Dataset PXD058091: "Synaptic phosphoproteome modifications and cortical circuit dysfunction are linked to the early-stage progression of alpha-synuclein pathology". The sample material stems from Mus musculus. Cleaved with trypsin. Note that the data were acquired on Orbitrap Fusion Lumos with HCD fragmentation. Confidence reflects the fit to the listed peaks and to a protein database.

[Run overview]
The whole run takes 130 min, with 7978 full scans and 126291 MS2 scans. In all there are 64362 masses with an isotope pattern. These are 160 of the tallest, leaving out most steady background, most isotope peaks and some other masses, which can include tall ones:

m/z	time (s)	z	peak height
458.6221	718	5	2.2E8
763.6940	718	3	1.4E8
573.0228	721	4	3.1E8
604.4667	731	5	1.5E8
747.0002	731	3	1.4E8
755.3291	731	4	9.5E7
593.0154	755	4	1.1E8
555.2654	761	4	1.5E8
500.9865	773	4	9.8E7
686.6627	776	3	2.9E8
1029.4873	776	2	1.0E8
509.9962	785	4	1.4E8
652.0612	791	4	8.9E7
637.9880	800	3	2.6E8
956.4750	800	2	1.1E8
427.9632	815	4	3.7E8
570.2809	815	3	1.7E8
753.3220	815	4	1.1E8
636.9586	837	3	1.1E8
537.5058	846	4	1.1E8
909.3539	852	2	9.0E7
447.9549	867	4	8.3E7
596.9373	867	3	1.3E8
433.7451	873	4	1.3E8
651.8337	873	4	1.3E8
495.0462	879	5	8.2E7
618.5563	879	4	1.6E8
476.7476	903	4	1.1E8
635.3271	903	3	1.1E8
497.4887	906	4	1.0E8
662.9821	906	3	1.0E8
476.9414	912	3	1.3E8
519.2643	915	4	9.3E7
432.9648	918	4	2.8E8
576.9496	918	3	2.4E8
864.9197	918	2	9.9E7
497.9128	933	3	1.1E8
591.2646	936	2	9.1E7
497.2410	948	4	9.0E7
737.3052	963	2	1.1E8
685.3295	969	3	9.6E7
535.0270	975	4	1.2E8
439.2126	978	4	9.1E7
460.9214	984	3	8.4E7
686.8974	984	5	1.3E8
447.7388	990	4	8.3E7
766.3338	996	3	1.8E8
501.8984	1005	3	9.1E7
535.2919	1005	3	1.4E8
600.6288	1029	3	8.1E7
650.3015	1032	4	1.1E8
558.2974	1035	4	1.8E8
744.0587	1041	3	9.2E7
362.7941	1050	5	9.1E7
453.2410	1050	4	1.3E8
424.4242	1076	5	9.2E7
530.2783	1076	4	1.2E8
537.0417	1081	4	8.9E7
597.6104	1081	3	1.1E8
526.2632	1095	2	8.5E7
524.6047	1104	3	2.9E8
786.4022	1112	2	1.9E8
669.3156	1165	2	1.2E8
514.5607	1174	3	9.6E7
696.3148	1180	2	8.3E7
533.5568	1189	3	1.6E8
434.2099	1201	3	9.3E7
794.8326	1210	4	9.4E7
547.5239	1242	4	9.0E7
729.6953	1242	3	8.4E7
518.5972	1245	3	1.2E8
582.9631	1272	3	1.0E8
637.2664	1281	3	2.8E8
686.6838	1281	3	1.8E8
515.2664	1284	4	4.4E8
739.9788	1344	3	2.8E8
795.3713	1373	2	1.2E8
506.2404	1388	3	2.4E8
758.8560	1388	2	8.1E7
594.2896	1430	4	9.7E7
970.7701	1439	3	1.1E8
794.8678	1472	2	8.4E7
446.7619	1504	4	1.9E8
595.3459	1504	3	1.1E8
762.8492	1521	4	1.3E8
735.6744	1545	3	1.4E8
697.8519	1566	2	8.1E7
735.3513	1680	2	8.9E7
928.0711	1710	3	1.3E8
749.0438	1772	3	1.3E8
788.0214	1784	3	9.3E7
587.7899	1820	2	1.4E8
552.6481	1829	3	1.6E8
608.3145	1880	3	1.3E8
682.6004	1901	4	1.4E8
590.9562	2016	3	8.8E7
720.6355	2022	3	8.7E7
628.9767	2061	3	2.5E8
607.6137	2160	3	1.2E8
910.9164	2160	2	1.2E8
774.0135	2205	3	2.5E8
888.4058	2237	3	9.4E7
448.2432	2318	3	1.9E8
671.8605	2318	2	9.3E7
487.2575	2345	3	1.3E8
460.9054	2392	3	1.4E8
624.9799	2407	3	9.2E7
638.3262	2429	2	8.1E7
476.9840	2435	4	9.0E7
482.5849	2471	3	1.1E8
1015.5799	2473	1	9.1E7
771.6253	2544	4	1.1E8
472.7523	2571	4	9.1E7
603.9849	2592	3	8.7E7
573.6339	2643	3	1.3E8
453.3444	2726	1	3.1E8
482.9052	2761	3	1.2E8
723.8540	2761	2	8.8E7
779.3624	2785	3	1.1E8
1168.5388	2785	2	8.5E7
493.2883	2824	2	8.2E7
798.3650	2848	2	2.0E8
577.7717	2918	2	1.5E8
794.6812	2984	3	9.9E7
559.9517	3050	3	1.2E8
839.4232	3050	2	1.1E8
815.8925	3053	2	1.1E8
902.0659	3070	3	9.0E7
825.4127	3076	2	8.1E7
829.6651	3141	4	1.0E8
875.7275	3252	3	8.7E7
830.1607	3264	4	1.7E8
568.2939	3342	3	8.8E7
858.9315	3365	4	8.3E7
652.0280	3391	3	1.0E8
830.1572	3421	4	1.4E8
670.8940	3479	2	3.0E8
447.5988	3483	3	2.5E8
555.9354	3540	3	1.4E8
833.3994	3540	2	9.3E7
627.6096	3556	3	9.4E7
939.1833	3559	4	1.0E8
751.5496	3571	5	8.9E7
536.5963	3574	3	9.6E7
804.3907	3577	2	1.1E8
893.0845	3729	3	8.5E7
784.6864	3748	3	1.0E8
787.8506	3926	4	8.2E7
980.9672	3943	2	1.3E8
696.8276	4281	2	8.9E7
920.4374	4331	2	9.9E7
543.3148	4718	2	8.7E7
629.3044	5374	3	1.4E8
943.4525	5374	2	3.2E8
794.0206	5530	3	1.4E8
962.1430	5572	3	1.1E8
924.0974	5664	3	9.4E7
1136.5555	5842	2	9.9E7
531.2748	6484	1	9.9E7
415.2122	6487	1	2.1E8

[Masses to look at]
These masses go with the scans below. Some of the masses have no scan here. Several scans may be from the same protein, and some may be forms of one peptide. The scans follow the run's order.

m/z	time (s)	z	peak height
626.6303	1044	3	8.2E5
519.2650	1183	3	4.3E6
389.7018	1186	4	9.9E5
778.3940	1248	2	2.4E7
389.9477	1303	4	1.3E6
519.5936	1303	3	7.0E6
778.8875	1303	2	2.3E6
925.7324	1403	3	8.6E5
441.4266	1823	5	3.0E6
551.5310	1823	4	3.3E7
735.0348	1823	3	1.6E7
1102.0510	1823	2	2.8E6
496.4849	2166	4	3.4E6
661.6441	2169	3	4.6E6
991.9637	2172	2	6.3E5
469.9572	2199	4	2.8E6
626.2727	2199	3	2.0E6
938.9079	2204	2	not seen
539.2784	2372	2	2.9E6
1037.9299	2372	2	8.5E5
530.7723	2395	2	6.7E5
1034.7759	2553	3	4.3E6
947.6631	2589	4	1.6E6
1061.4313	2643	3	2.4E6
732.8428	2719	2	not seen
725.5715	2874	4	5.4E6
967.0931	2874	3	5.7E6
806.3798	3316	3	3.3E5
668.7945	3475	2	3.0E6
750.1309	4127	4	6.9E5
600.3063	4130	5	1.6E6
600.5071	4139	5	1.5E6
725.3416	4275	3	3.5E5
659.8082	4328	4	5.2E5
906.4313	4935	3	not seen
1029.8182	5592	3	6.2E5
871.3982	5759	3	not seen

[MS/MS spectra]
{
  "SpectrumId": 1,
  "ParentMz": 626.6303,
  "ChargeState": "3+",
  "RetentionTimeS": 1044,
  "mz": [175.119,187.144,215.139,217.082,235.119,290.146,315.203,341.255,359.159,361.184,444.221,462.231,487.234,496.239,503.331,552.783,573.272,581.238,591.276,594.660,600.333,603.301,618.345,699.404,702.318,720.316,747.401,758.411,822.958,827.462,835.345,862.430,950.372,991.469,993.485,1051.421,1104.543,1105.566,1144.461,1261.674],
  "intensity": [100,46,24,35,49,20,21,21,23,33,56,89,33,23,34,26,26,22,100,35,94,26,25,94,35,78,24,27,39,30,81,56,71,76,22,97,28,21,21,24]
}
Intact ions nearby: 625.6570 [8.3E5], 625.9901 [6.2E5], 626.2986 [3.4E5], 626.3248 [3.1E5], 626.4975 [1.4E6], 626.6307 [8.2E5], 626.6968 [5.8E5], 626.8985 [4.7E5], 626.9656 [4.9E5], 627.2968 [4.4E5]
Proposed sequence: KIVDSGVQTDDEETADR
Assignment confidence: 0.99
Labelled peaks: 175.119: y1, 290.146: y2, 361.184: y3, 462.231: y4, 591.276: y5, 720.316: y6, 835.345: y7, 950.372: y8, 1051.421: y9, 341.255: b3, 600.333: b6, 699.404: b7, 827.462: b8, 444.221: y4-18, 581.238: y10-18^2, 217.082: internal-TD, 359.159: internal-VDSG

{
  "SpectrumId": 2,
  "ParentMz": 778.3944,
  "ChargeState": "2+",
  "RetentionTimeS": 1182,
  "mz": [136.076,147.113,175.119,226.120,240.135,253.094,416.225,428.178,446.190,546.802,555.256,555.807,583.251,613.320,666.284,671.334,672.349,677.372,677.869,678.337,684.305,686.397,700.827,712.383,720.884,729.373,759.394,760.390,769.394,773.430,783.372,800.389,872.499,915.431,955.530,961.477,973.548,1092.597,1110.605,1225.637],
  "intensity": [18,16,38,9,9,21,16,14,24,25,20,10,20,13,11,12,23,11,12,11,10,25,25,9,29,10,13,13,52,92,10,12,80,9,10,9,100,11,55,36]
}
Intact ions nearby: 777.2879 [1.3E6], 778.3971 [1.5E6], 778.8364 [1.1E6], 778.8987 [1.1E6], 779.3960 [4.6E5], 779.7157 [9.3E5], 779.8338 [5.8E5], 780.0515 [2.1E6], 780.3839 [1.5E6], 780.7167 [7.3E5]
Proposed sequence: DSKDHTVSGNGLGIR
Assignment confidence: 0.99
Labelled peaks: 175.119: y1, 686.397: y7, 773.430: y8, 872.499: y9, 973.548: y10, 1110.605: y11, 555.807: y11^2, 1225.637: y12, 613.320: y12^2, 677.372: y13^2, 720.884: y14^2, 446.190: b4, 583.251: b5, 684.305: b6, 783.372: b7, 955.530: y10-18, 1092.597: y11-18, 546.802: y11-18^2, 428.178: b4-18, 666.284: b6-18, 555.256: a5, 769.394: p-18^2, 253.094: internal-DH, 677.869: y13^2 13C

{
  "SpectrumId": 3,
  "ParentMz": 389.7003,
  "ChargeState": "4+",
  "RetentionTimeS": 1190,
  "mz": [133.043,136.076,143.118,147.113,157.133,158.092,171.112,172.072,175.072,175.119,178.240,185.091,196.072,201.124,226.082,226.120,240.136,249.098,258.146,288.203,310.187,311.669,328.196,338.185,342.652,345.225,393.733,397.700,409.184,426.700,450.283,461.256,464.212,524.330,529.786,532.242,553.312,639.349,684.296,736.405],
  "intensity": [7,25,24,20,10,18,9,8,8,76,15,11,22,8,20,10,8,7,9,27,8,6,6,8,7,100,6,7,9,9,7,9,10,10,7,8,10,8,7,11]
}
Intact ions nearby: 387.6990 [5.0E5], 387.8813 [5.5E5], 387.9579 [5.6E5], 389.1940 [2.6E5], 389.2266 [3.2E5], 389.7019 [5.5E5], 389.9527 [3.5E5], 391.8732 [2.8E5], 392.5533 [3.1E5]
Proposed sequence: DSKDHTVSGNGLGIR
Assignment confidence: 0.90
Labelled peaks: 175.119: y1, 288.203: y2, 345.225: y3, 684.296: b6, 342.652: b6^2, 464.212: b9^2, 158.092: y1-17, 328.196: y3-17, 426.700: b8-18^2, 175.072: a2, 143.118: internal-GL-28, 171.112: internal-GL, 172.072: internal-GN, 201.124: internal-TV, 338.185: internal-HTV

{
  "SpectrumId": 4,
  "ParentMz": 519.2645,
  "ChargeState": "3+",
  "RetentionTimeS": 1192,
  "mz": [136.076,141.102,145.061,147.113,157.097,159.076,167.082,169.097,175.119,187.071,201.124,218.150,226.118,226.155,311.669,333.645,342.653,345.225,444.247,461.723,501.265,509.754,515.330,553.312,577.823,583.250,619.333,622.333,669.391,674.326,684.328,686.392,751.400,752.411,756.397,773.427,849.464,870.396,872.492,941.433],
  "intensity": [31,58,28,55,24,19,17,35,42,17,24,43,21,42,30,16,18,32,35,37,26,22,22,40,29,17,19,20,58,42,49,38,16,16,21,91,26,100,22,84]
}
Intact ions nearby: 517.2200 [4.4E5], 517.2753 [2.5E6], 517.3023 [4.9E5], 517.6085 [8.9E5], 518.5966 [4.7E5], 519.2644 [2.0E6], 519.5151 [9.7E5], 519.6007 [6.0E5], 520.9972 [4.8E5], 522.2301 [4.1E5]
Same neutral mass as scan 3, in a different charge state and at about the same time. Shared peaks include that scan's b6^2, y1 and y3.
Proposed sequence: DSKDHTVSGNGLGIR
Assignment confidence: 0.99
Labelled peaks: 175.119: y1, 345.225: y3, 515.330: y5, 686.392: y7, 773.427: y8, 872.492: y9, 583.250: b5, 342.653: b6^2, 870.396: b8, 756.397: y8-17, 333.645: b6-18^2

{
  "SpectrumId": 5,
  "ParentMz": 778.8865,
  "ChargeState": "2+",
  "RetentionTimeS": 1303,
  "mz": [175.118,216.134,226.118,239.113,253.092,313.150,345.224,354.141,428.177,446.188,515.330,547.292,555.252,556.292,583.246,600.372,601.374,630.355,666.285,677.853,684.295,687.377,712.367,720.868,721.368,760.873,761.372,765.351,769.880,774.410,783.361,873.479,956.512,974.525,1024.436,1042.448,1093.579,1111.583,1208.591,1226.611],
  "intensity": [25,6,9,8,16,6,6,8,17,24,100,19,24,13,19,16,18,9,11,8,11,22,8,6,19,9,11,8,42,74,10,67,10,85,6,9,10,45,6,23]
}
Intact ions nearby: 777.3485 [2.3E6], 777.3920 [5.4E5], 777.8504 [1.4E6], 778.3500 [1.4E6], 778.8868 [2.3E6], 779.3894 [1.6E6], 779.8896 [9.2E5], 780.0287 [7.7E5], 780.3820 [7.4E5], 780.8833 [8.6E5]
Compared with scan 2, this peptide measures about 0.98 Da heavier. Shared peaks include scan 2's b4, b5, b6, b7 and y1. Moved by the same mass: scan 2's y7 to 687.377, y8 to 774.410, y9 to 873.479, y10 to 974.525, y11 to 1111.583.
Proposed sequence: DSKDHTVSGN(+0.98)GLGIR
Assignment confidence: 0.99
Labelled peaks: 175.118: y1, 345.224: y3, 515.330: y5, 630.355: y6, 687.377: y7, 774.410: y8, 873.479: y9, 974.525: y10, 1111.583: y11, 556.292: y11^2, 1226.611: y12, 677.853: y13^2, 721.368: y14^2, 446.188: b4, 583.246: b5, 684.295: b6, 783.361: b7, 1042.448: b10, 956.512: y10-18, 1093.579: y11-18, 547.292: y11-18^2, 1208.591: y12-18, 712.367: y14-18^2, 313.150: b3-18, 428.177: b4-18, 666.285: b6-18, 765.351: b7-18, 1024.436: b10-18, 555.252: a5, 769.880: p-18^2, 216.134: internal-SK, 239.113: internal-HT, 253.092: internal-DH, 354.141: internal-DHT

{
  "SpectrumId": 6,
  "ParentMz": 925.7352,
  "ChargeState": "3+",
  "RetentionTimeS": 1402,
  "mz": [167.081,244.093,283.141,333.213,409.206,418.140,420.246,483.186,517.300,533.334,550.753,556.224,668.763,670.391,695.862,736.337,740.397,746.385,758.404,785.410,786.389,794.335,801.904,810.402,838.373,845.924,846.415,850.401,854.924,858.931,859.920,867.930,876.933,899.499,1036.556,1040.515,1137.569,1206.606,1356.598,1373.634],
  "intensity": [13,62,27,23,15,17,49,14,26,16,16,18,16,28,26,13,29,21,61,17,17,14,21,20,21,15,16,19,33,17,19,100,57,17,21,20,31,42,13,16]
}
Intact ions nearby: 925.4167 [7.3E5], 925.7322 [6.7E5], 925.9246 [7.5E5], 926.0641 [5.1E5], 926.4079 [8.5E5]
Proposed sequence: GAHAHS(+79.97)GPTSAGSSSVPS(+79.97)PGQPGSPSVSK
Assignment confidence: 0.20
Not ruled out: GAHAHSGPTS(+79.97)AGSSSVPS(+79.97)PGQPGSPSVSK (0.15); GAHAHSGPTSAGS(+79.97)SSVPS(+79.97)PGQPGSPSVSK (0.15); GAHAHSGPT(+79.97)SAGSSSVPS(+79.97)PGQPGSPSVSK (0.10); none of these (0.40)
Localization is not certain.
Labelled peaks (top candidate): 333.213: y3, 420.246: y4, 517.300: y5, 758.404: y8, 556.224: b12^2, 740.397: y8-18, 1206.606: y13-98, 483.186: b10-18^2, 550.753: b13-98^2, 1373.634: b16-98, 283.141: internal-PGQ

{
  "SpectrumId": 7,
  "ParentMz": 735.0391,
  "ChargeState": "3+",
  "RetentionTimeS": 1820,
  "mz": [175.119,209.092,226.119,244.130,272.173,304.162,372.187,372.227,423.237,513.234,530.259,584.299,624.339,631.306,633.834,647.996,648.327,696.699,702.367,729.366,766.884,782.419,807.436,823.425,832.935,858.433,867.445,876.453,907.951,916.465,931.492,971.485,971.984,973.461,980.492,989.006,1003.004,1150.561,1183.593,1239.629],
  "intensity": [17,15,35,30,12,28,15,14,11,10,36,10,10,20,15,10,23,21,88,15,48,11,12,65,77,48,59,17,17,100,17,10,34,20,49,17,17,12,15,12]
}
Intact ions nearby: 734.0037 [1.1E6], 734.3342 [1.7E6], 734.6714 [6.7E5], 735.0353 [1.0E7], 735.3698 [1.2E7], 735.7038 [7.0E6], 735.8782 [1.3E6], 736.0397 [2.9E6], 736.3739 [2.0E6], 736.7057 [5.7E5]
Proposed sequence: DKQWLEHVQQEEQPRPR
Assignment confidence: 0.99
Labelled peaks: 175.119: y1, 272.173: y2, 782.419: y6, 584.299: y9^2, 633.834: y10^2, 702.367: y11^2, 766.884: y12^2, 823.425: y13^2, 916.465: y14^2, 980.492: y15^2, 696.699: y16^3, 244.130: b2, 372.187: b3, 1150.561: y9-17, 907.951: y14-17^2, 971.485: y15-18^2, 971.984: y15-17^2, 226.119: b2-18, 729.366: p-17^3

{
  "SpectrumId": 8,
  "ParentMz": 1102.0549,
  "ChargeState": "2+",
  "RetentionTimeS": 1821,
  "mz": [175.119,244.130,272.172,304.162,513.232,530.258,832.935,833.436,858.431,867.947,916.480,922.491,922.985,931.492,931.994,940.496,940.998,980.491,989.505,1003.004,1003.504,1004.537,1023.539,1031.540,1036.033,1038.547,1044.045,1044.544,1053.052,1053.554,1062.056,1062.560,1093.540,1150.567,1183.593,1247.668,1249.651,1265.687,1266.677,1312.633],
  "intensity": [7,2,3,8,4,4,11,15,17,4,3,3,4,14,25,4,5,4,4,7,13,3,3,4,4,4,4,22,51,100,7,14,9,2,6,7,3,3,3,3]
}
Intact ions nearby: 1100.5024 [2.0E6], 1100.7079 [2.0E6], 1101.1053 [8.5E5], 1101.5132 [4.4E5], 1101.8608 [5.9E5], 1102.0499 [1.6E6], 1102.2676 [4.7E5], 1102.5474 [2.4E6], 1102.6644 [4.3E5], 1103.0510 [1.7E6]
The same neutral mass as scan 7, in a different charge state and at about the same time. The peaks in common include that scan's b2, y1, y2, y14^2 and y15^2.
Proposed sequence: DKQWLEHVQQEEQPRPR
Assignment confidence: 0.90
Labelled peaks: 175.119: y1, 272.172: y2, 1266.677: y10, 916.480: y14^2, 980.491: y15^2, 1044.544: y16^2, 244.130: b2, 1150.567: y9-17, 1249.651: y10-17, 1036.033: y16-17^2, 1093.540: p-17^2

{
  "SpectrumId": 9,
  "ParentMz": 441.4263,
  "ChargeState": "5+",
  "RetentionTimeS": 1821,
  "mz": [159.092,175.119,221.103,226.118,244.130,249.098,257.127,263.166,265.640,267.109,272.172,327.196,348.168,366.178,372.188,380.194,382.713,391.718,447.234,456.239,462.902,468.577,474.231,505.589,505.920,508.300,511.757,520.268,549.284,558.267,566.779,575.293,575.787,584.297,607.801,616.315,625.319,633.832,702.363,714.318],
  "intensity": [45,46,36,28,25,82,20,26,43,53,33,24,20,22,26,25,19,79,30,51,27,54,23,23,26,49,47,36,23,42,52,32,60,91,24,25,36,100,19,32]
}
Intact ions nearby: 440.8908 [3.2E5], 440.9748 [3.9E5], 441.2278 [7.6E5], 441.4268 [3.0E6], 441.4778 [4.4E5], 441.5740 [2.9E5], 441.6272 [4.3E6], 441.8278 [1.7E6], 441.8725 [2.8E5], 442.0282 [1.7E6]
Same neutral mass as scan 8, at another charge and at about the same time. Shared peaks include scan 8's b2, y1 and y2.
Proposed sequence: DKQWLEHVQQEEQPRPR
Assignment confidence: 0.99
Labelled peaks: 175.119: y1, 272.172: y2, 263.166: y4^2, 327.196: y5^2, 391.718: y6^2, 456.239: y7^2, 520.268: y8^2, 584.297: y9^2, 633.832: y10^2, 702.363: y11^2, 468.577: y11^3, 549.284: y13^3, 244.130: b2, 372.188: b3, 558.267: b4, 508.300: y4-17, 382.713: y6-18^2, 447.234: y7-18^2, 511.757: y8-17^2, 575.293: y9-18^2, 575.787: y9-17^2, 625.319: y10-17^2, 226.118: b2-18, 249.098: internal-EH-18, 267.109: internal-EH, 348.168: internal-EHV-18, 366.178: internal-EHV, 380.194: internal-LEH, 159.092: immonium W

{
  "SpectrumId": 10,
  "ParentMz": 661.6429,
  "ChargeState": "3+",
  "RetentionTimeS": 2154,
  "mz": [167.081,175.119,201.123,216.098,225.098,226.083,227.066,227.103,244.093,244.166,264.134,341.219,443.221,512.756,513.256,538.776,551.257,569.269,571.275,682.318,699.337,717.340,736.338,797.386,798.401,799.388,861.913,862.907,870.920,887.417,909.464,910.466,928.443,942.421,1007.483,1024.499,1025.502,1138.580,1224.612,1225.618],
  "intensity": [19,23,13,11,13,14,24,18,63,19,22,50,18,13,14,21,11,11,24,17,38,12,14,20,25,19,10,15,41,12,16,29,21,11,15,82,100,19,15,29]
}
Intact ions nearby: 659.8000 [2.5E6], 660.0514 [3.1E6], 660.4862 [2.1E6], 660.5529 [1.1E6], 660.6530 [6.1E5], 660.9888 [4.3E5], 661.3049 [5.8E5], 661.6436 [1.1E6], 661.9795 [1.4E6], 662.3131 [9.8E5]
Proposed sequence: DQFGSSHSLPEVQQHMR
Assignment confidence: 0.99
Labelled peaks: 175.119: y1, 443.221: y3, 571.275: y4, 699.337: y5, 798.401: y6, 1024.499: y8, 512.756: y8^2, 1224.612: y10, 244.093: b2, 682.318: y5-17, 1007.483: y8-17, 861.913: y15-17^2, 226.083: b2-18, 227.066: b2-17, 216.098: a2, 201.123: internal-SL, 225.098: internal-SH, 227.103: internal-PE, 513.256: y8^2 13C, 1025.502: y8 13C

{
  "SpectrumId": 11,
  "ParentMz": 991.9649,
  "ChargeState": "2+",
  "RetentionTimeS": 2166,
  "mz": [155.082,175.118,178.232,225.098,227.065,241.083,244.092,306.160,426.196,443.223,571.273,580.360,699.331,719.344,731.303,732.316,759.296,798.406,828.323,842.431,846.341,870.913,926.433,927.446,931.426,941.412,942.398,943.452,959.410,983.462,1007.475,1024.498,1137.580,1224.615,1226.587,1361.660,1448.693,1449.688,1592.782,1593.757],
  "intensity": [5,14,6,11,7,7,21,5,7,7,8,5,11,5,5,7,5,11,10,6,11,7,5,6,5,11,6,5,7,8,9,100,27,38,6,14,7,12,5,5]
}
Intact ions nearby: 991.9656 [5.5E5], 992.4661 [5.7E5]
Same neutral mass as scan 10, in a different charge state and at about the same time. Recurring here: scan 10's b2, y1, y3, y4, y5, y6, y8 and y10.
Proposed sequence: DQFGSSHSLPEVQQHMR
Assignment confidence: 0.99
Labelled peaks: 175.118: y1, 306.160: y2, 443.223: y3, 571.273: y4, 699.331: y5, 798.406: y6, 927.446: y7, 1024.498: y8, 1137.580: y9, 1224.615: y10, 1361.660: y11, 1448.693: y12, 1592.782: y14, 244.092: b2, 759.296: b7, 846.341: b8, 959.410: b9, 426.196: y3-17, 1007.475: y8-17, 227.065: b2-17, 828.323: b8-18, 941.412: b9-18, 942.398: b9-17, 731.303: a7, 931.426: a9, 983.462: p-17^2, 225.098: internal-SH, 719.344: internal-PEVQQH, 1449.688: y12 13C

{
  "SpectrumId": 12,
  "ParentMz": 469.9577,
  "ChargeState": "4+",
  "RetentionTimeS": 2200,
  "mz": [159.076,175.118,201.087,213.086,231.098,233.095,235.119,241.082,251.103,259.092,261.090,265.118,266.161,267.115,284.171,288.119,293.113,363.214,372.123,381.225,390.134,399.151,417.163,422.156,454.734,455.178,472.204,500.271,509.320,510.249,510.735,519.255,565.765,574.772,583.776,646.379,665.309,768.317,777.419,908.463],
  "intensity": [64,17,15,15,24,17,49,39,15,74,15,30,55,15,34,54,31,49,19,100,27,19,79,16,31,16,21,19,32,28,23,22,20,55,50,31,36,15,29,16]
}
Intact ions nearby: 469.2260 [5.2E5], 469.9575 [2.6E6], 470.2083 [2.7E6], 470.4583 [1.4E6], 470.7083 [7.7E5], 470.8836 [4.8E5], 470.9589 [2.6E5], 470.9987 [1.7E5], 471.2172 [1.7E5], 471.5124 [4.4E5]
Proposed sequence: SAEEMYEEMMHKPHK
Assignment confidence: 0.99
Labelled peaks: 284.171: y2, 381.225: y3, 509.320: y4, 646.379: y5, 777.419: y6, 908.463: y7, 454.734: y7^2, 519.255: y8^2, 583.776: y9^2, 665.309: y10^2, 159.076: b2, 288.119: b3, 417.163: b4, 266.161: y2-18, 363.214: y3-18, 510.249: y8-18^2, 574.772: y9-18^2, 399.151: b4-18, 201.087: internal-AE, 231.098: internal-EE-28, 233.095: internal-EM-28, 235.119: internal-PH, 241.082: internal-EE-18, 259.092: internal-EE, 261.090: internal-EM, 265.118: internal-YE-28, 293.113: internal-YE, 372.123: internal-EEM-18, 390.134: internal-EEM, 422.156: internal-YEE, 500.271: internal-HKPH

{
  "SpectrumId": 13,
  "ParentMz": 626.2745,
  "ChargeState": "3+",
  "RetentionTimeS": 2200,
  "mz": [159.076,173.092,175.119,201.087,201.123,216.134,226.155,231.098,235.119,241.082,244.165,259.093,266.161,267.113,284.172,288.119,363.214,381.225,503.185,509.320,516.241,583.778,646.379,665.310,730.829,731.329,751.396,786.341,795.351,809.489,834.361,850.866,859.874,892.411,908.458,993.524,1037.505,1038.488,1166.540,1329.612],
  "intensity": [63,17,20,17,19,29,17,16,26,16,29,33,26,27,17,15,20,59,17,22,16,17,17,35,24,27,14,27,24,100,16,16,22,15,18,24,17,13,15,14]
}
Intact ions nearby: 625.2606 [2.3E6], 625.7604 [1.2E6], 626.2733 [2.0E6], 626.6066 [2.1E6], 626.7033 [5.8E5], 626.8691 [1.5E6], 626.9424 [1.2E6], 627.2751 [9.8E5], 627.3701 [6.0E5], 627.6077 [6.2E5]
The same neutral mass as scan 12, in a different charge state and at about the same time. Shared peaks include scan 12's b3, y2, y3, y4, y5, y7, y9^2 and y10^2.
Proposed sequence: SAEEMYEEMMHKPHK
Assignment confidence: 0.99
Labelled peaks: 284.172: y2, 381.225: y3, 509.320: y4, 646.379: y5, 908.458: y7, 1037.505: y8, 1166.540: y9, 583.778: y9^2, 1329.612: y10, 665.310: y10^2, 730.829: y11^2, 795.351: y12^2, 859.874: y13^2, 159.076: b2, 288.119: b3, 266.161: y2-18, 363.214: y3-18, 786.341: y12-18^2, 850.866: y13-18^2, 173.092: internal-AE-28, 201.087: internal-AE, 226.155: internal-KP, 231.098: internal-EE-28, 235.119: internal-PH, 241.082: internal-EE-18, 259.093: internal-EE, 731.329: y11^2 13C

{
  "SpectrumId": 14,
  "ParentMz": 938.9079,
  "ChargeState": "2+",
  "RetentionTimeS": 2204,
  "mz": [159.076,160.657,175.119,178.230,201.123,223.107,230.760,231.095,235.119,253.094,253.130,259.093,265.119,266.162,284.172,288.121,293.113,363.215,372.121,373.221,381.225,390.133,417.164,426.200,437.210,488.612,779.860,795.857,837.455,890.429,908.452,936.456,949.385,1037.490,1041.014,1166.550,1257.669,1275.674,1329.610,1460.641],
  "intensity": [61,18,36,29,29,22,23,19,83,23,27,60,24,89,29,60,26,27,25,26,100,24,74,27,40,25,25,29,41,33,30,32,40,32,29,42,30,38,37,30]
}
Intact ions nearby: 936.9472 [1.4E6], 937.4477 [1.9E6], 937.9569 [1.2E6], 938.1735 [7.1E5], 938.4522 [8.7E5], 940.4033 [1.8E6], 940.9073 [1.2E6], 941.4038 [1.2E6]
Same neutral mass as scan 13, at another charge and at about the same time. The peaks in common include that scan's b2, b3, y2, y3, y7, y8, y9 and y10.
Proposed sequence: SAEEMYEEMMHKPHK
Assignment confidence: 0.99
Labelled peaks: 284.172: y2, 381.225: y3, 908.452: y7, 1037.490: y8, 1166.550: y9, 1329.610: y10, 1460.641: y11, 159.076: b2, 288.121: b3, 417.164: b4, 266.162: y2-18, 363.215: y3-18, 372.121: internal-EEM-18, 390.133: internal-EEM

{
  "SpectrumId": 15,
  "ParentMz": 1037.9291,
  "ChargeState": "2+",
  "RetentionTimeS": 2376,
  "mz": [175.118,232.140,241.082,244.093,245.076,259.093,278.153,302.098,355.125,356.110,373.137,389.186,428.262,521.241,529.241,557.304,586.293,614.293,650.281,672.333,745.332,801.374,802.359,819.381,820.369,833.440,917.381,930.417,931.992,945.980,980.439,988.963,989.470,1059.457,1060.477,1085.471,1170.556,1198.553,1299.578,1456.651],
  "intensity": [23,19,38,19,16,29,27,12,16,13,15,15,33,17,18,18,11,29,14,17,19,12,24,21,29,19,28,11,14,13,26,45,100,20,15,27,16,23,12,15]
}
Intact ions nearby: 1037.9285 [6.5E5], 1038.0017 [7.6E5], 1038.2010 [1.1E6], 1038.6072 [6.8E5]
Proposed sequence: HFSGTDEEDQQEDPLDGR
Assignment confidence: 0.80
Not ruled out: none of these (0.20)
Labelled peaks: 175.118: y1, 232.140: y2, 557.304: y5, 672.333: y6, 801.374: y7

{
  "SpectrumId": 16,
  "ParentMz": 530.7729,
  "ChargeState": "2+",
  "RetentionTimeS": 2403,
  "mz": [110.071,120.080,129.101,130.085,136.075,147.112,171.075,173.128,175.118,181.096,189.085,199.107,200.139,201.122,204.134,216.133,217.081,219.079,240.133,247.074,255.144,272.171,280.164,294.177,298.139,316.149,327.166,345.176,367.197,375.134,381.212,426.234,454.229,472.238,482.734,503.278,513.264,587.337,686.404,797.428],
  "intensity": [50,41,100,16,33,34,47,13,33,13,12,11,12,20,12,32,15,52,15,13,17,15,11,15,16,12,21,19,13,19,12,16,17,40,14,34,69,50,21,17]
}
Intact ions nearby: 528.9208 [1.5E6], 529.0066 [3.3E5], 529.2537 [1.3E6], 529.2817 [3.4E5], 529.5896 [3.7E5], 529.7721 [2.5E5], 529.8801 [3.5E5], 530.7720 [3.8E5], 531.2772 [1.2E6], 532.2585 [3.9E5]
Proposed sequence: DMQVPTIEK
Assignment confidence: 0.98
Labelled peaks: 147.112: y1, 587.337: y5, 294.177: y5^2, 686.404: y6, 247.074: b2, 375.134: b3, 129.101: y1-18, 130.085: y1-17, 797.428: y7-17, 219.079: a2, 426.234: internal-QVPT

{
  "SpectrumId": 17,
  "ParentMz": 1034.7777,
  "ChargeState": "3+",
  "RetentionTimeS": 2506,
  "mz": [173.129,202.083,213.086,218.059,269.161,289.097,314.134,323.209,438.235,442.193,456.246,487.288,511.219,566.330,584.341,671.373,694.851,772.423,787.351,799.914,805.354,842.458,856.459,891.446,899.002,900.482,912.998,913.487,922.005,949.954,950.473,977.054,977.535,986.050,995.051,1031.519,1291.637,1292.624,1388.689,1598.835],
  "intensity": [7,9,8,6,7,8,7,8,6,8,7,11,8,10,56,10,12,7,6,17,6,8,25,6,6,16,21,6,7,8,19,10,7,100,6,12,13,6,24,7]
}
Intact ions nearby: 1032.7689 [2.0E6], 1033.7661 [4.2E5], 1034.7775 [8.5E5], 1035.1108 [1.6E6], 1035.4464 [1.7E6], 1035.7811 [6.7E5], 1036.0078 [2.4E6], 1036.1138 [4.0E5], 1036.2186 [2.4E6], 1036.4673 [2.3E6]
Proposed sequence: GGSLGC(+57.02)QTETDPDTQS(+79.97)PPYMGATSPPKDK
Assignment confidence: 0.75
Not ruled out: GGSLGC(+57.02)QTETDPDT(+79.97)QSPPYMGATSPPKDK (0.10)
Localization is not certain.
Labelled peaks (top candidate): 487.288: y4, 584.341: y5, 671.373: y6, 772.423: y7, 900.482: y9, 1031.519: y10, 1291.637: y12, 1388.689: y13, 694.851: y13^2, 202.083: b3, 566.330: y5-18, 949.954: y18-98^2, 314.134: internal-TDP, 323.209: internal-PPK, 438.235: internal-PPKD, 442.193: internal-PDTQ

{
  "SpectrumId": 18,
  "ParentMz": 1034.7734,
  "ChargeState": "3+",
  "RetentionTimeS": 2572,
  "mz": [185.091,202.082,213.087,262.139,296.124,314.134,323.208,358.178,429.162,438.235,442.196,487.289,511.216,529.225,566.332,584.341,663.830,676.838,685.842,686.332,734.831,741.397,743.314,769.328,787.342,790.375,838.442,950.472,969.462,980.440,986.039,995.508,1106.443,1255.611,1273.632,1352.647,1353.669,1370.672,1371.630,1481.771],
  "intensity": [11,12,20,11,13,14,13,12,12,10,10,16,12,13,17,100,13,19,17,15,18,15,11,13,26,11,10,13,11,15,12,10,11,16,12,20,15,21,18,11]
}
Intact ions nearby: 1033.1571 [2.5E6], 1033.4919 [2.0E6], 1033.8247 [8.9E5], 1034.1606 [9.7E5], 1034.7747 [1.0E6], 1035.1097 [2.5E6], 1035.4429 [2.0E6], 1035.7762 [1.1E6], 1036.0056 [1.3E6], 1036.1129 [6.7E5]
Proposed sequence: GGSLGC(+57.02)QTETDPDTQSPPYMGATS(+79.97)PPKDK
Assignment confidence: 0.85
Not ruled out: GGSLGC(+57.02)QTETDPDTQSPPYMGAT(+79.97)SPPKDK (0.05)
Localization is not certain.
Labelled peaks (top candidate): 262.139: y2, 487.289: y4, 584.341: y5, 980.440: y9, 734.831: y13^2, 202.082: b3, 1106.443: b11, 566.332: y5-18, 1273.632: y12-98, 1370.672: y13-98, 685.842: y13-98^2, 743.314: b8-18, 185.091: internal-SP, 213.087: internal-DP, 296.124: internal-TDP-18, 314.134: internal-TDP, 323.208: internal-PPK, 358.178: internal-PPY, 429.162: internal-TDPD, 438.235: internal-PPKD, 442.196: internal-PDTQ, 529.225: internal-PDTQS

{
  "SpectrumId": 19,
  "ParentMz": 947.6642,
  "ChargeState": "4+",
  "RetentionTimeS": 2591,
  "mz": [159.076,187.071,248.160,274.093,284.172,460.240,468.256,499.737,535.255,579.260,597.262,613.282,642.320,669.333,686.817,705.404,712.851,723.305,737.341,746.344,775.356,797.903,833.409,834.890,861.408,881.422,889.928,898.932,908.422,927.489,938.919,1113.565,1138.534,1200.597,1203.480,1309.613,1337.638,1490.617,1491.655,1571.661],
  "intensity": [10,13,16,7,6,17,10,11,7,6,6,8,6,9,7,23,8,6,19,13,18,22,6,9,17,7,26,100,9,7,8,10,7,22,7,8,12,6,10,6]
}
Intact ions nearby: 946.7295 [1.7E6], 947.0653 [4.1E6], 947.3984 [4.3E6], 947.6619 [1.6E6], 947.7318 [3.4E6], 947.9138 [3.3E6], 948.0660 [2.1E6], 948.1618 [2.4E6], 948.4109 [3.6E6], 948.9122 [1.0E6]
Proposed sequence: SRGEGSSSLHASS(+79.97)FTPGTSPTSVSSLDEDSDSSPSHK
Assignment confidence: 0.40
Not ruled out: SRGEGSSSLHAS(+79.97)SFTPGTSPTSVSSLDEDSDSSPSHK (0.40); none of these (0.20)
Localization is not certain.
Labelled peaks (top candidate): 284.172: y2, 468.256: y4, 642.320: y6, 1203.480: y11, 1490.617: y14, 861.408: b9, 499.737: b10^2, 535.255: b11^2, 1571.661: b15, 1138.534: b12-18, 613.282: b13-98^2, 686.817: b14-98^2, 737.341: b15-98^2, 908.422: b19-98^2, 833.409: a9

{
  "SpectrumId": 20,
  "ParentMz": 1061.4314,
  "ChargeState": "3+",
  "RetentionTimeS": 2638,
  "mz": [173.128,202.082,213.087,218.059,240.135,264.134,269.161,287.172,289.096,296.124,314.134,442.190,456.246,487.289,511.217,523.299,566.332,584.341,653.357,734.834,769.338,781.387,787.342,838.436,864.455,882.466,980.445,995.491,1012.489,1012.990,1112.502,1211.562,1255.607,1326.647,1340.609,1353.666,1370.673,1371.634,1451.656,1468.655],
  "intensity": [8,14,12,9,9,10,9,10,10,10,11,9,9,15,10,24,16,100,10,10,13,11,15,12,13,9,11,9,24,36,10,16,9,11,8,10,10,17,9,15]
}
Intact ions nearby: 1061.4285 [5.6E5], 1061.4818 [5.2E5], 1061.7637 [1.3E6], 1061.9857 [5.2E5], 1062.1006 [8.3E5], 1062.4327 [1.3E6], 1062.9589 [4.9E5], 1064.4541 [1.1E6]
Against scan 18, the neutral mass is about 79.97 Da heavier. Recurring here: scan 18's b3, y4, y5, y9 and y13^2.
Proposed sequence: GGSLGC(+57.02)QTETDPDTQS(+79.97)PPYMGATS(+79.97)PPKDK
Assignment confidence: 0.80
Not ruled out: none of these (0.20)
Labelled peaks: 487.289: y4, 584.341: y5, 980.445: y9, 1468.655: y13, 734.834: y13^2, 202.082: b3, 566.332: y5-18, 653.357: y6-98, 882.466: y9-98, 1370.673: y13-98, 769.338: y14-98^2, 296.124: internal-TDP-18, 314.134: internal-TDP

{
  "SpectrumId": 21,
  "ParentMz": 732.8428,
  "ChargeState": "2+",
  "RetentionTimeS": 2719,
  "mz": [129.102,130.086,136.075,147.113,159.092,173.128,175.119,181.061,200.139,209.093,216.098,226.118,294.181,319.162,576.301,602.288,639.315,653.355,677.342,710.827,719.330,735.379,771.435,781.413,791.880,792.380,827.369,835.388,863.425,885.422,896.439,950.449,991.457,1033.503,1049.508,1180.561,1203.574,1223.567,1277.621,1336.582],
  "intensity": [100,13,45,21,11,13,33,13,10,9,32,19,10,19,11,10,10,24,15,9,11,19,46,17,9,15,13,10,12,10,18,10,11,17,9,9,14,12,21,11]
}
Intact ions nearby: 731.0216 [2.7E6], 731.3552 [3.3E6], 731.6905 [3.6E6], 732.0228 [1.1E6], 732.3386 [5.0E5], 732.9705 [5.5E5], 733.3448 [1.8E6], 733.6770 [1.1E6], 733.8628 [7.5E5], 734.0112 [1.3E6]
Proposed sequence: KDGDWWTGTVGDK
Assignment confidence: 0.99
Labelled peaks: 147.113: y1, 319.162: y3, 576.301: y6, 677.342: y7, 863.425: y8, 1049.508: y9, 1336.582: y12, 129.102: y1-18, 130.086: y1-17, 226.118: b2-18, 159.092: immonium W
Another precursor seems to contribute: SQTNLTDC(+57.02)PFHDQPHLMR (3+, m/z 733.01): 175.119: y1, 216.098: b2, 653.355: y5, 781.413: y6, 896.439: y7, 1033.503: y8, 1277.621: y10

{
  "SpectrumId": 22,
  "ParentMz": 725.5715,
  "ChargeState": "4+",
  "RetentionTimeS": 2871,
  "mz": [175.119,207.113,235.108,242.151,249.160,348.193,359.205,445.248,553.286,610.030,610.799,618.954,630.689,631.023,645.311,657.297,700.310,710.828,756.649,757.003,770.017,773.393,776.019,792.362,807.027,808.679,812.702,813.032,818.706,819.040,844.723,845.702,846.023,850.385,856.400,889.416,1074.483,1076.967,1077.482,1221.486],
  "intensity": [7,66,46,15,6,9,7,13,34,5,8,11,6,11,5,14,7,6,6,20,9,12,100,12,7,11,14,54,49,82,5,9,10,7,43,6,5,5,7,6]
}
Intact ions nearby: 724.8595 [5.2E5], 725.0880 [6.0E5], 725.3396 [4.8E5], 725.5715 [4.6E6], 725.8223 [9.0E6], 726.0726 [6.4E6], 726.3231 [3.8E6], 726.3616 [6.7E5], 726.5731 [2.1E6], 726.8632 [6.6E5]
Proposed sequence: AYLQGVAEDRDYMS(+79.97)DSEVSSTRPSR
Assignment confidence: 0.98
Labelled peaks: 175.119: y1, 359.205: y3, 445.248: y8^2, 553.286: y10^2, 610.799: y11^2, 756.649: y19^3, 808.679: y21^3, 235.108: b2, 348.193: b3, 773.393: y7-17, 645.311: y12-98^2, 710.828: y13-98^2, 792.362: y14-98^2, 207.113: a2

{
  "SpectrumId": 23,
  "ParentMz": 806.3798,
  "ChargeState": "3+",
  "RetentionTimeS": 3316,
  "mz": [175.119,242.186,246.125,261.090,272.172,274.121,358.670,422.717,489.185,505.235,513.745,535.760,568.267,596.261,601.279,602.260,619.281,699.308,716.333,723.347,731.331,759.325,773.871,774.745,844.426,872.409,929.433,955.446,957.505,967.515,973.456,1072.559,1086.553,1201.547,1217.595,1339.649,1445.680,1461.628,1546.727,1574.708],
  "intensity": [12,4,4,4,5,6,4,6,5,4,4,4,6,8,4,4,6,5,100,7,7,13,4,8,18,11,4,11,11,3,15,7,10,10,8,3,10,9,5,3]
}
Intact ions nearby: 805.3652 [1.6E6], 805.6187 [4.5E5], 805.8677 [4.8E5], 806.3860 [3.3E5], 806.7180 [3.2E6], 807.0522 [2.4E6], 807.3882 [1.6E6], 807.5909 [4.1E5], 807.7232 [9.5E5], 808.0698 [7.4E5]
Proposed sequence: no reliable match

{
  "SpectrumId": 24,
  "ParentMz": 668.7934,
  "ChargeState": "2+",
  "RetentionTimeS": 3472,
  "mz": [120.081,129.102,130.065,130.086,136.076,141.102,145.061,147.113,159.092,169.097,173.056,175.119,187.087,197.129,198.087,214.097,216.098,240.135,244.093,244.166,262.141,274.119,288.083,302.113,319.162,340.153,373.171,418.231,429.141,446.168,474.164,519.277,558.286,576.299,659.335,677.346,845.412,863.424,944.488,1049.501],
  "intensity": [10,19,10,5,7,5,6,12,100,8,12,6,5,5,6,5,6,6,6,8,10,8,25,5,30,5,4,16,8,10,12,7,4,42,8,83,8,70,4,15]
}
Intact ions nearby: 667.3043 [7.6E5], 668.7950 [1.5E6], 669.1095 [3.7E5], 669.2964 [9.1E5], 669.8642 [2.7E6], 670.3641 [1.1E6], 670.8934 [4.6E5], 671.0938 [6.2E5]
Against scan 21, the neutral mass is about 128.10 Da lighter. Recurring here: scan 21's y1, y3, y6, y7, y8 and y9.
Proposed sequence: DGDWWTGTVGDK
Assignment confidence: 0.99
Labelled peaks: 147.113: y1, 262.141: y2, 319.162: y3, 418.231: y4, 519.277: y5, 576.299: y6, 677.346: y7, 863.424: y8, 1049.501: y9, 173.056: b2, 288.083: b3, 474.164: b4, 129.102: y1-18, 130.086: y1-17, 558.286: y6-18, 659.335: y7-18, 845.412: y8-18, 145.061: a2, 446.168: a4, 274.119: internal-DW-28, 302.113: internal-DW, 373.171: internal-TVGD, 159.092: immonium W

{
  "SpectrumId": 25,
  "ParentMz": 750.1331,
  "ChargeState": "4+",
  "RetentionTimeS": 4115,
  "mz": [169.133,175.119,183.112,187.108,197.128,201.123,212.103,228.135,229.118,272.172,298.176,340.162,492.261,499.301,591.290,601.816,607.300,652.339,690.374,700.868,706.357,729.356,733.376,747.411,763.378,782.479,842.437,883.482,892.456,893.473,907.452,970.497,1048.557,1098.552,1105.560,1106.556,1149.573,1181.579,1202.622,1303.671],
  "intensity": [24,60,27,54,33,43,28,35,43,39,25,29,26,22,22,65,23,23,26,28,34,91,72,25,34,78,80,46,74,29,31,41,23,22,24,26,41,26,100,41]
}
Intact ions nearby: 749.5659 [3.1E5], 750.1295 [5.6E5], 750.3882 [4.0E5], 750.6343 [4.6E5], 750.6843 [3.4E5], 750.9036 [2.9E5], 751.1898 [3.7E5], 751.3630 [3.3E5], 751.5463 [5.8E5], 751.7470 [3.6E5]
Proposed sequence: LDLNMLSDSENPQHLELHEPPKVVDK
Assignment confidence: 0.60
Not ruled out: none of these (0.40)
Labelled peaks: 782.479: y7, 883.482: y15^2, 1149.573: y20^2, 229.118: b2, 201.123: a2

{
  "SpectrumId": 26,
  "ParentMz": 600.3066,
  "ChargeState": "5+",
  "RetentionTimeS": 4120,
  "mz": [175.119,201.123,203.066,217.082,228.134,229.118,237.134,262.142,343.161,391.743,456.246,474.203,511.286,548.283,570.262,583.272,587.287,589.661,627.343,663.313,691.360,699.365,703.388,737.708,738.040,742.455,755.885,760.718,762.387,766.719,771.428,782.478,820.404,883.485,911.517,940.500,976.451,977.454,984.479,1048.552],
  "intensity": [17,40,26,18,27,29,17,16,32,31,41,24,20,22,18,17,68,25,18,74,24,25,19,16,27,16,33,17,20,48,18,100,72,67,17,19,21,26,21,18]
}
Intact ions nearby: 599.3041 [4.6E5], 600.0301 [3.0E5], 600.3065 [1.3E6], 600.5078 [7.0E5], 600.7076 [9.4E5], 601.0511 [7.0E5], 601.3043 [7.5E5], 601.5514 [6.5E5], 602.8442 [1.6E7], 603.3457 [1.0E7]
Proposed sequence: LDLNMLSDSENPQHLELHEPPKVVDK
Assignment confidence: 0.90
Labelled peaks: 262.142: y2, 782.478: y7, 391.743: y7^2, 911.517: y8, 883.485: y15^2, 940.500: y16^2, 627.343: y16^3, 1048.552: y18^2, 699.365: y18^3, 737.708: y19^3, 766.719: y20^3, 229.118: b2, 456.246: b4, 587.287: b5, 570.262: b5-17, 201.123: a2, 203.066: internal-SD, 217.082: internal-SE, 228.134: internal-LN, 343.161: internal-DLN, 474.203: internal-DLNM, 738.040: y19^3 13C

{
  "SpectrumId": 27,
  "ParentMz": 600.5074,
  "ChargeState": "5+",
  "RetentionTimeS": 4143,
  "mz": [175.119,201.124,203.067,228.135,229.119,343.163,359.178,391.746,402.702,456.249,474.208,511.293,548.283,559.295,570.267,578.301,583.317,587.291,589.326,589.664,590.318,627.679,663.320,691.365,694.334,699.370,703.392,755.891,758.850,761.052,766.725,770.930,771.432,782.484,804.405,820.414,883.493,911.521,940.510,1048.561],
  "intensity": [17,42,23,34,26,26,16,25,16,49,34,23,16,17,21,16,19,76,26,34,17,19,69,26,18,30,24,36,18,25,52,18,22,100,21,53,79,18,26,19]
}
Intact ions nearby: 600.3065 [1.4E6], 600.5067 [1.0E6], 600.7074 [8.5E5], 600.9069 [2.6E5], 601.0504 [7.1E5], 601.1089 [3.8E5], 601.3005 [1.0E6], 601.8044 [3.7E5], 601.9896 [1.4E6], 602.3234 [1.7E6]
Proposed sequence: LDLNMLSDSENPQHLELHEPPKVVDK picked at isotope +1
Assignment confidence: 0.90
Labelled peaks: 782.484: y7, 391.746: y7^2, 911.521: y8, 1048.561: y9, 770.930: y13^2, 883.493: y15^2, 589.326: y15^3, 940.510: y16^2, 699.370: y18^3, 766.725: y20^3, 804.405: y21^3, 229.119: b2, 456.249: b4, 587.291: b5, 570.267: b5-17, 201.124: a2, 559.295: a5, 203.067: internal-SD, 228.135: internal-LN, 343.163: internal-DLN, 359.178: internal-LNM, 474.208: internal-DLNM, 589.664: y15^3 13C, 771.432: y13^2 13C

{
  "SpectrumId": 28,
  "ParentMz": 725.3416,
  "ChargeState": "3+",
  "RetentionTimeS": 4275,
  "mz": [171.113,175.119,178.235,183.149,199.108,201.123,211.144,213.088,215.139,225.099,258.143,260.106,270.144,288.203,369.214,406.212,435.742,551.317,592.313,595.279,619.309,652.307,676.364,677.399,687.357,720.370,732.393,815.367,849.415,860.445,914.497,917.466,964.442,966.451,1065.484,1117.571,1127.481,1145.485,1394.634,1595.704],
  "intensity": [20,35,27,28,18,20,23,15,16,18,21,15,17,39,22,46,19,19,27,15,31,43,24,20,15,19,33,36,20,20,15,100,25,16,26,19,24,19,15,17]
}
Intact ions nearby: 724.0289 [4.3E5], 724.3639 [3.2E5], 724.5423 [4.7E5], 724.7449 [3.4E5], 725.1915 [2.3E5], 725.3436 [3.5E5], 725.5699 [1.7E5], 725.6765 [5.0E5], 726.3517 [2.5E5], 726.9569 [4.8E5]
Proposed sequence: LPTAVSLYS(+79.97)PTDEQSVMQK
Assignment confidence: 0.75
Not ruled out: LPTAVS(+79.97)LYSPTDEQSVMQK (0.15); LPT(+79.97)AVSLYSPTDEQSVMQK (0.05)
Localization is not certain.
Labelled peaks (top candidate): 406.212: y3, 592.313: y5, 720.370: y6, 849.415: y7, 964.442: y8, 1065.484: y9, 211.144: b2, 258.143: y2-17, 1394.634: y12-98, 551.317: b6-18, 914.497: b9-98, 183.149: a2, 270.144: internal-PTA, 369.214: internal-PTAV
Another precursor seems to contribute: HSAEVAGYQDSIGQLESDLR (3+, m/z 725.68): 175.119: y1, 225.099: b2, 288.203: y2, 595.279: b6, 619.309: y5, 652.307: b7, 732.393: y6, 815.367: b8, 860.445: y7, 917.466: y8, 1145.485: b11

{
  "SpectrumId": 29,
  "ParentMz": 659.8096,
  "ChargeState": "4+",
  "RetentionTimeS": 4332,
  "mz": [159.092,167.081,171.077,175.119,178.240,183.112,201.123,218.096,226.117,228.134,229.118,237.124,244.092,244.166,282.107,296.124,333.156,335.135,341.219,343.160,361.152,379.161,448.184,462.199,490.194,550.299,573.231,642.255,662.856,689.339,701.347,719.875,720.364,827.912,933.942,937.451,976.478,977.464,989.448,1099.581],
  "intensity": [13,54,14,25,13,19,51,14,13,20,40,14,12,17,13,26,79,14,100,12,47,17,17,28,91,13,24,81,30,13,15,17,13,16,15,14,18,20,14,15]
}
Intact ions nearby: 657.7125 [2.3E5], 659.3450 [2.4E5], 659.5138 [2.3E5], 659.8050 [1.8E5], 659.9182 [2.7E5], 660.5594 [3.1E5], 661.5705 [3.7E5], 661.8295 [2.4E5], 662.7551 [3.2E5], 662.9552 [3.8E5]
Proposed sequence: LDLNMLS(+79.97)DSENPQHLELHEPPK
Assignment confidence: 0.85
Not ruled out: LDLNMLSDS(+79.97)ENPQHLELHEPPK (0.05)
Localization is not certain.
Labelled peaks (top candidate): 244.166: y2, 341.219: y3, 1099.581: y9, 550.299: y9^2, 662.856: y11^2, 719.875: y12^2, 827.912: y14^2, 229.118: b2, 976.478: y17-98^2, 201.123: a2, 343.160: internal-DLN

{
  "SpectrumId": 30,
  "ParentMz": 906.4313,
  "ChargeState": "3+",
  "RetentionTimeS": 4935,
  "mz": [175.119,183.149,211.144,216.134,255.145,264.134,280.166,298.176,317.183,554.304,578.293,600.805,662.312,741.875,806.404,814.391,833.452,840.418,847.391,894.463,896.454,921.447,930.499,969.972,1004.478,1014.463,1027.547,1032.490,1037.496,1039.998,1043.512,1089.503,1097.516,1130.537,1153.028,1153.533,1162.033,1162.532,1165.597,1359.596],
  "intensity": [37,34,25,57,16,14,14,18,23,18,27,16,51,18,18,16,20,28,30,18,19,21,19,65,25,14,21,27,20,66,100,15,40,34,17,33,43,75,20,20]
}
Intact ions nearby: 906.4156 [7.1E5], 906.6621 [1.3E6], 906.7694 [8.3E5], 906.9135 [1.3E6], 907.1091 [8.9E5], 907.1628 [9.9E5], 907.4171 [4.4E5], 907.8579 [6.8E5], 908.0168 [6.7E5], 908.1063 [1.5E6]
Proposed sequence: IPIVAQNSEEES(+79.97)PLSPVGQPMGMAR
Assignment confidence: 0.60
Not ruled out: IPIVAQNS(+79.97)EEESPLSPVGQPMGMAR (0.20); IPIVAQNSEEESPLS(+79.97)PVGQPMGMAR (0.05)
Localization is not certain.
Labelled peaks (top candidate): 175.119: y1, 662.312: y6, 847.391: y8, 1043.512: y10, 1130.537: y11, 211.144: b2, 183.149: a2, 280.166: internal-PLS-18, 298.176: internal-PLS

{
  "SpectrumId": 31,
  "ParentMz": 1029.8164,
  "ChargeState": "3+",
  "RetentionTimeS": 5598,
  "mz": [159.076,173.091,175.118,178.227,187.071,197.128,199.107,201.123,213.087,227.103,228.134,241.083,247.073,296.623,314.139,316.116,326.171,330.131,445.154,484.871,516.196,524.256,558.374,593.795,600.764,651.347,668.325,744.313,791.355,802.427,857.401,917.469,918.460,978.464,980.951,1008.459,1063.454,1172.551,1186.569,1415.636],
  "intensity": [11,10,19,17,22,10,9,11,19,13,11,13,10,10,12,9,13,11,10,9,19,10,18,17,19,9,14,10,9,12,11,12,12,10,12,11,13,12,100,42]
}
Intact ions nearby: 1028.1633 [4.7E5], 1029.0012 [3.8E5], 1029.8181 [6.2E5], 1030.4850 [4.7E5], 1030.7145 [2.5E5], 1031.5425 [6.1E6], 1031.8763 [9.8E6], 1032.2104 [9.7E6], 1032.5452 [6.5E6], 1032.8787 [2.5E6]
Proposed sequence: DAEEALDIFETPDLIGGDPGDDEDLAAKR
Assignment confidence: 0.90
Labelled peaks: 175.118: y1, 558.374: y5, 802.427: y7, 917.469: y8, 1186.569: y11, 593.795: y11^2, 1415.636: y14, 1172.551: y22^2, 187.071: b2, 316.116: b3, 445.154: b4, 516.196: b5, 744.313: b7, 857.401: b8, 918.460: y18-18^2, 159.076: a2, 199.107: internal-TP, 213.087: internal-PD, 228.134: internal-IGG, 326.171: internal-PDL, 330.131: internal-AEE

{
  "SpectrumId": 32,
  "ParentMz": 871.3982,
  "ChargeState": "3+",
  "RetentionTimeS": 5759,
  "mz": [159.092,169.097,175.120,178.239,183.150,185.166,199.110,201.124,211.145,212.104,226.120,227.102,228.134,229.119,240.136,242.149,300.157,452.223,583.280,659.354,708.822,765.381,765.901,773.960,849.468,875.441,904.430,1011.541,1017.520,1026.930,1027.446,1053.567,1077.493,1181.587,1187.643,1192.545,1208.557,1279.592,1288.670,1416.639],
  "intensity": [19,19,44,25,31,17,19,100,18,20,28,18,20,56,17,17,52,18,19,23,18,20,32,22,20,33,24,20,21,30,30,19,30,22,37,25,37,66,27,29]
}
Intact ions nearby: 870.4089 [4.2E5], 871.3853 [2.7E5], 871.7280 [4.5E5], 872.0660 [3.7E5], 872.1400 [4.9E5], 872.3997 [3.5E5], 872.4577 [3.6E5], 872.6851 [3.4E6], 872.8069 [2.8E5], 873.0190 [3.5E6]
Proposed sequence: DIAFIMDDFQHAMSDSEAYHLR
Assignment confidence: 0.90
Labelled peaks: 175.120: y1, 659.354: y5, 875.441: y7, 1077.493: y9, 1208.557: y10, 1279.592: y11, 1416.639: y12, 708.822: y12^2, 1026.930: y17^2, 1192.545: y20^2, 229.119: b2, 300.157: b3, 201.124: a2

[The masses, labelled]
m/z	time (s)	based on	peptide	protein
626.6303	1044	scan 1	KIVDSGVQTDDEETADR	Pclo
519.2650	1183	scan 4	DSKDHTVSGNGLGIR	Pclo
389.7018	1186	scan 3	DSKDHTVSGNGLGIR	Pclo
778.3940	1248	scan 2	DSKDHTVSGNGLGIR	Pclo
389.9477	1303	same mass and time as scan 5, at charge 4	DSKDHTVSGN(+0.98)GLGIR	Pclo
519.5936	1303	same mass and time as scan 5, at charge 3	DSKDHTVSGN(+0.98)GLGIR	Pclo
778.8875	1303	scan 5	DSKDHTVSGN(+0.98)GLGIR	Pclo
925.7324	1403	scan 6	GAHAHS(+79.97)GPTSAGSSSVPS(+79.97)PGQPGSPSVSK (only a guess)	Pclo, if the peptide is right
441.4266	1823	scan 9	DKQWLEHVQQEEQPRPR	Itsn1
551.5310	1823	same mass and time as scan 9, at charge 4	DKQWLEHVQQEEQPRPR	Itsn1
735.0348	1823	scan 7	DKQWLEHVQQEEQPRPR	Itsn1
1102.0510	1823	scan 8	DKQWLEHVQQEEQPRPR	Itsn1
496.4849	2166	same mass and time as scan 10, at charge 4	DQFGSSHSLPEVQQHMR	Pclo
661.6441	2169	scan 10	DQFGSSHSLPEVQQHMR	Pclo
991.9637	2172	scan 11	DQFGSSHSLPEVQQHMR	Pclo
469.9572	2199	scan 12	SAEEMYEEMMHKPHK	Pclo
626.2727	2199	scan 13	SAEEMYEEMMHKPHK	Pclo
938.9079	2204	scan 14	SAEEMYEEMMHKPHK	Pclo
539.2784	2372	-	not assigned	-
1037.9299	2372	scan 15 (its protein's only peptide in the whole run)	HFSGTDEEDQQEDPLDGR (uncertain)	Lrrc43, if the peptide is right (rests on one peptide)
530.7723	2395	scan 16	DMQVPTIEK	Pclo
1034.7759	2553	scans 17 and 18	GGSLGC(+57.02)QTETDPDTQSPPYMGATS(+79.97)PPKDK (site uncertain)	Pclo
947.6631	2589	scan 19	SRGEGSSSLHASS(+79.97)FTPGTSPTSVSSLDEDSDSSPSHK (only a guess)	Pclo, if the peptide is right
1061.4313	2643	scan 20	GGSLGC(+57.02)QTETDPDTQS(+79.97)PPYMGATS(+79.97)PPKDK (uncertain)	Pclo, if the peptide is right
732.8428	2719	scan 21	KDGDWWTGTVGDK	Itsn1
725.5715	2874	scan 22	AYLQGVAEDRDYMS(+79.97)DSEVSSTRPSR	Pclo
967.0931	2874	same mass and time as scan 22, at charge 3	AYLQGVAEDRDYMS(+79.97)DSEVSSTRPSR	Pclo
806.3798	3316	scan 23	not assigned	-
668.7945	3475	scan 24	DGDWWTGTVGDK	Itsn1
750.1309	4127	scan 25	LDLNMLSDSENPQHLELHEPPKVVDK (uncertain)	Pclo, if the peptide is right
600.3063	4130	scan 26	LDLNMLSDSENPQHLELHEPPKVVDK	Pclo
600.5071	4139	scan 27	LDLNMLSDSENPQHLELHEPPKVVDK picked at isotope +1	Pclo
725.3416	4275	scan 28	LPTAVSLYS(+79.97)PTDEQSVMQK (site uncertain)	Pclo
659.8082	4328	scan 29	LDLNMLS(+79.97)DSENPQHLELHEPPK (site uncertain)	Pclo
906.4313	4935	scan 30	IPIVAQNSEEES(+79.97)PLSPVGQPMGMAR (site uncertain)	Pclo
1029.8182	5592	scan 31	DAEEALDIFETPDLIGGDPGDDEDLAAKR	Kcnc2
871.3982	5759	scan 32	DIAFIMDDFQHAMSDSEAYHLR	Pclo

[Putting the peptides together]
- Scans 1, 2, 3, 4, 5, 10, 11, 12, 13, 14, 16, 17, 18, 22, 26, 27, 28, 29, 30 and 32: 12 peptides of Protein piccolo (Pclo, Q9QYX7). These scans cover residues 1821-1839, 1848-1862, 3368-3384, 3491-3519, 3750-3774, 4279-4303, 4318-4334, 4345-4366, 4430-4444, 4516-4541 and 4794-4802 of its 5068 residues. Scans 6, 19, 20 and 25 may belong here too.
- Scans 7, 8, 9, 21 and 24: 3 peptides of Intersectin-1 (Itsn1, Q9Z0R4). These scans cover residues 656-672 and 1027-1039 of its 1714 residues.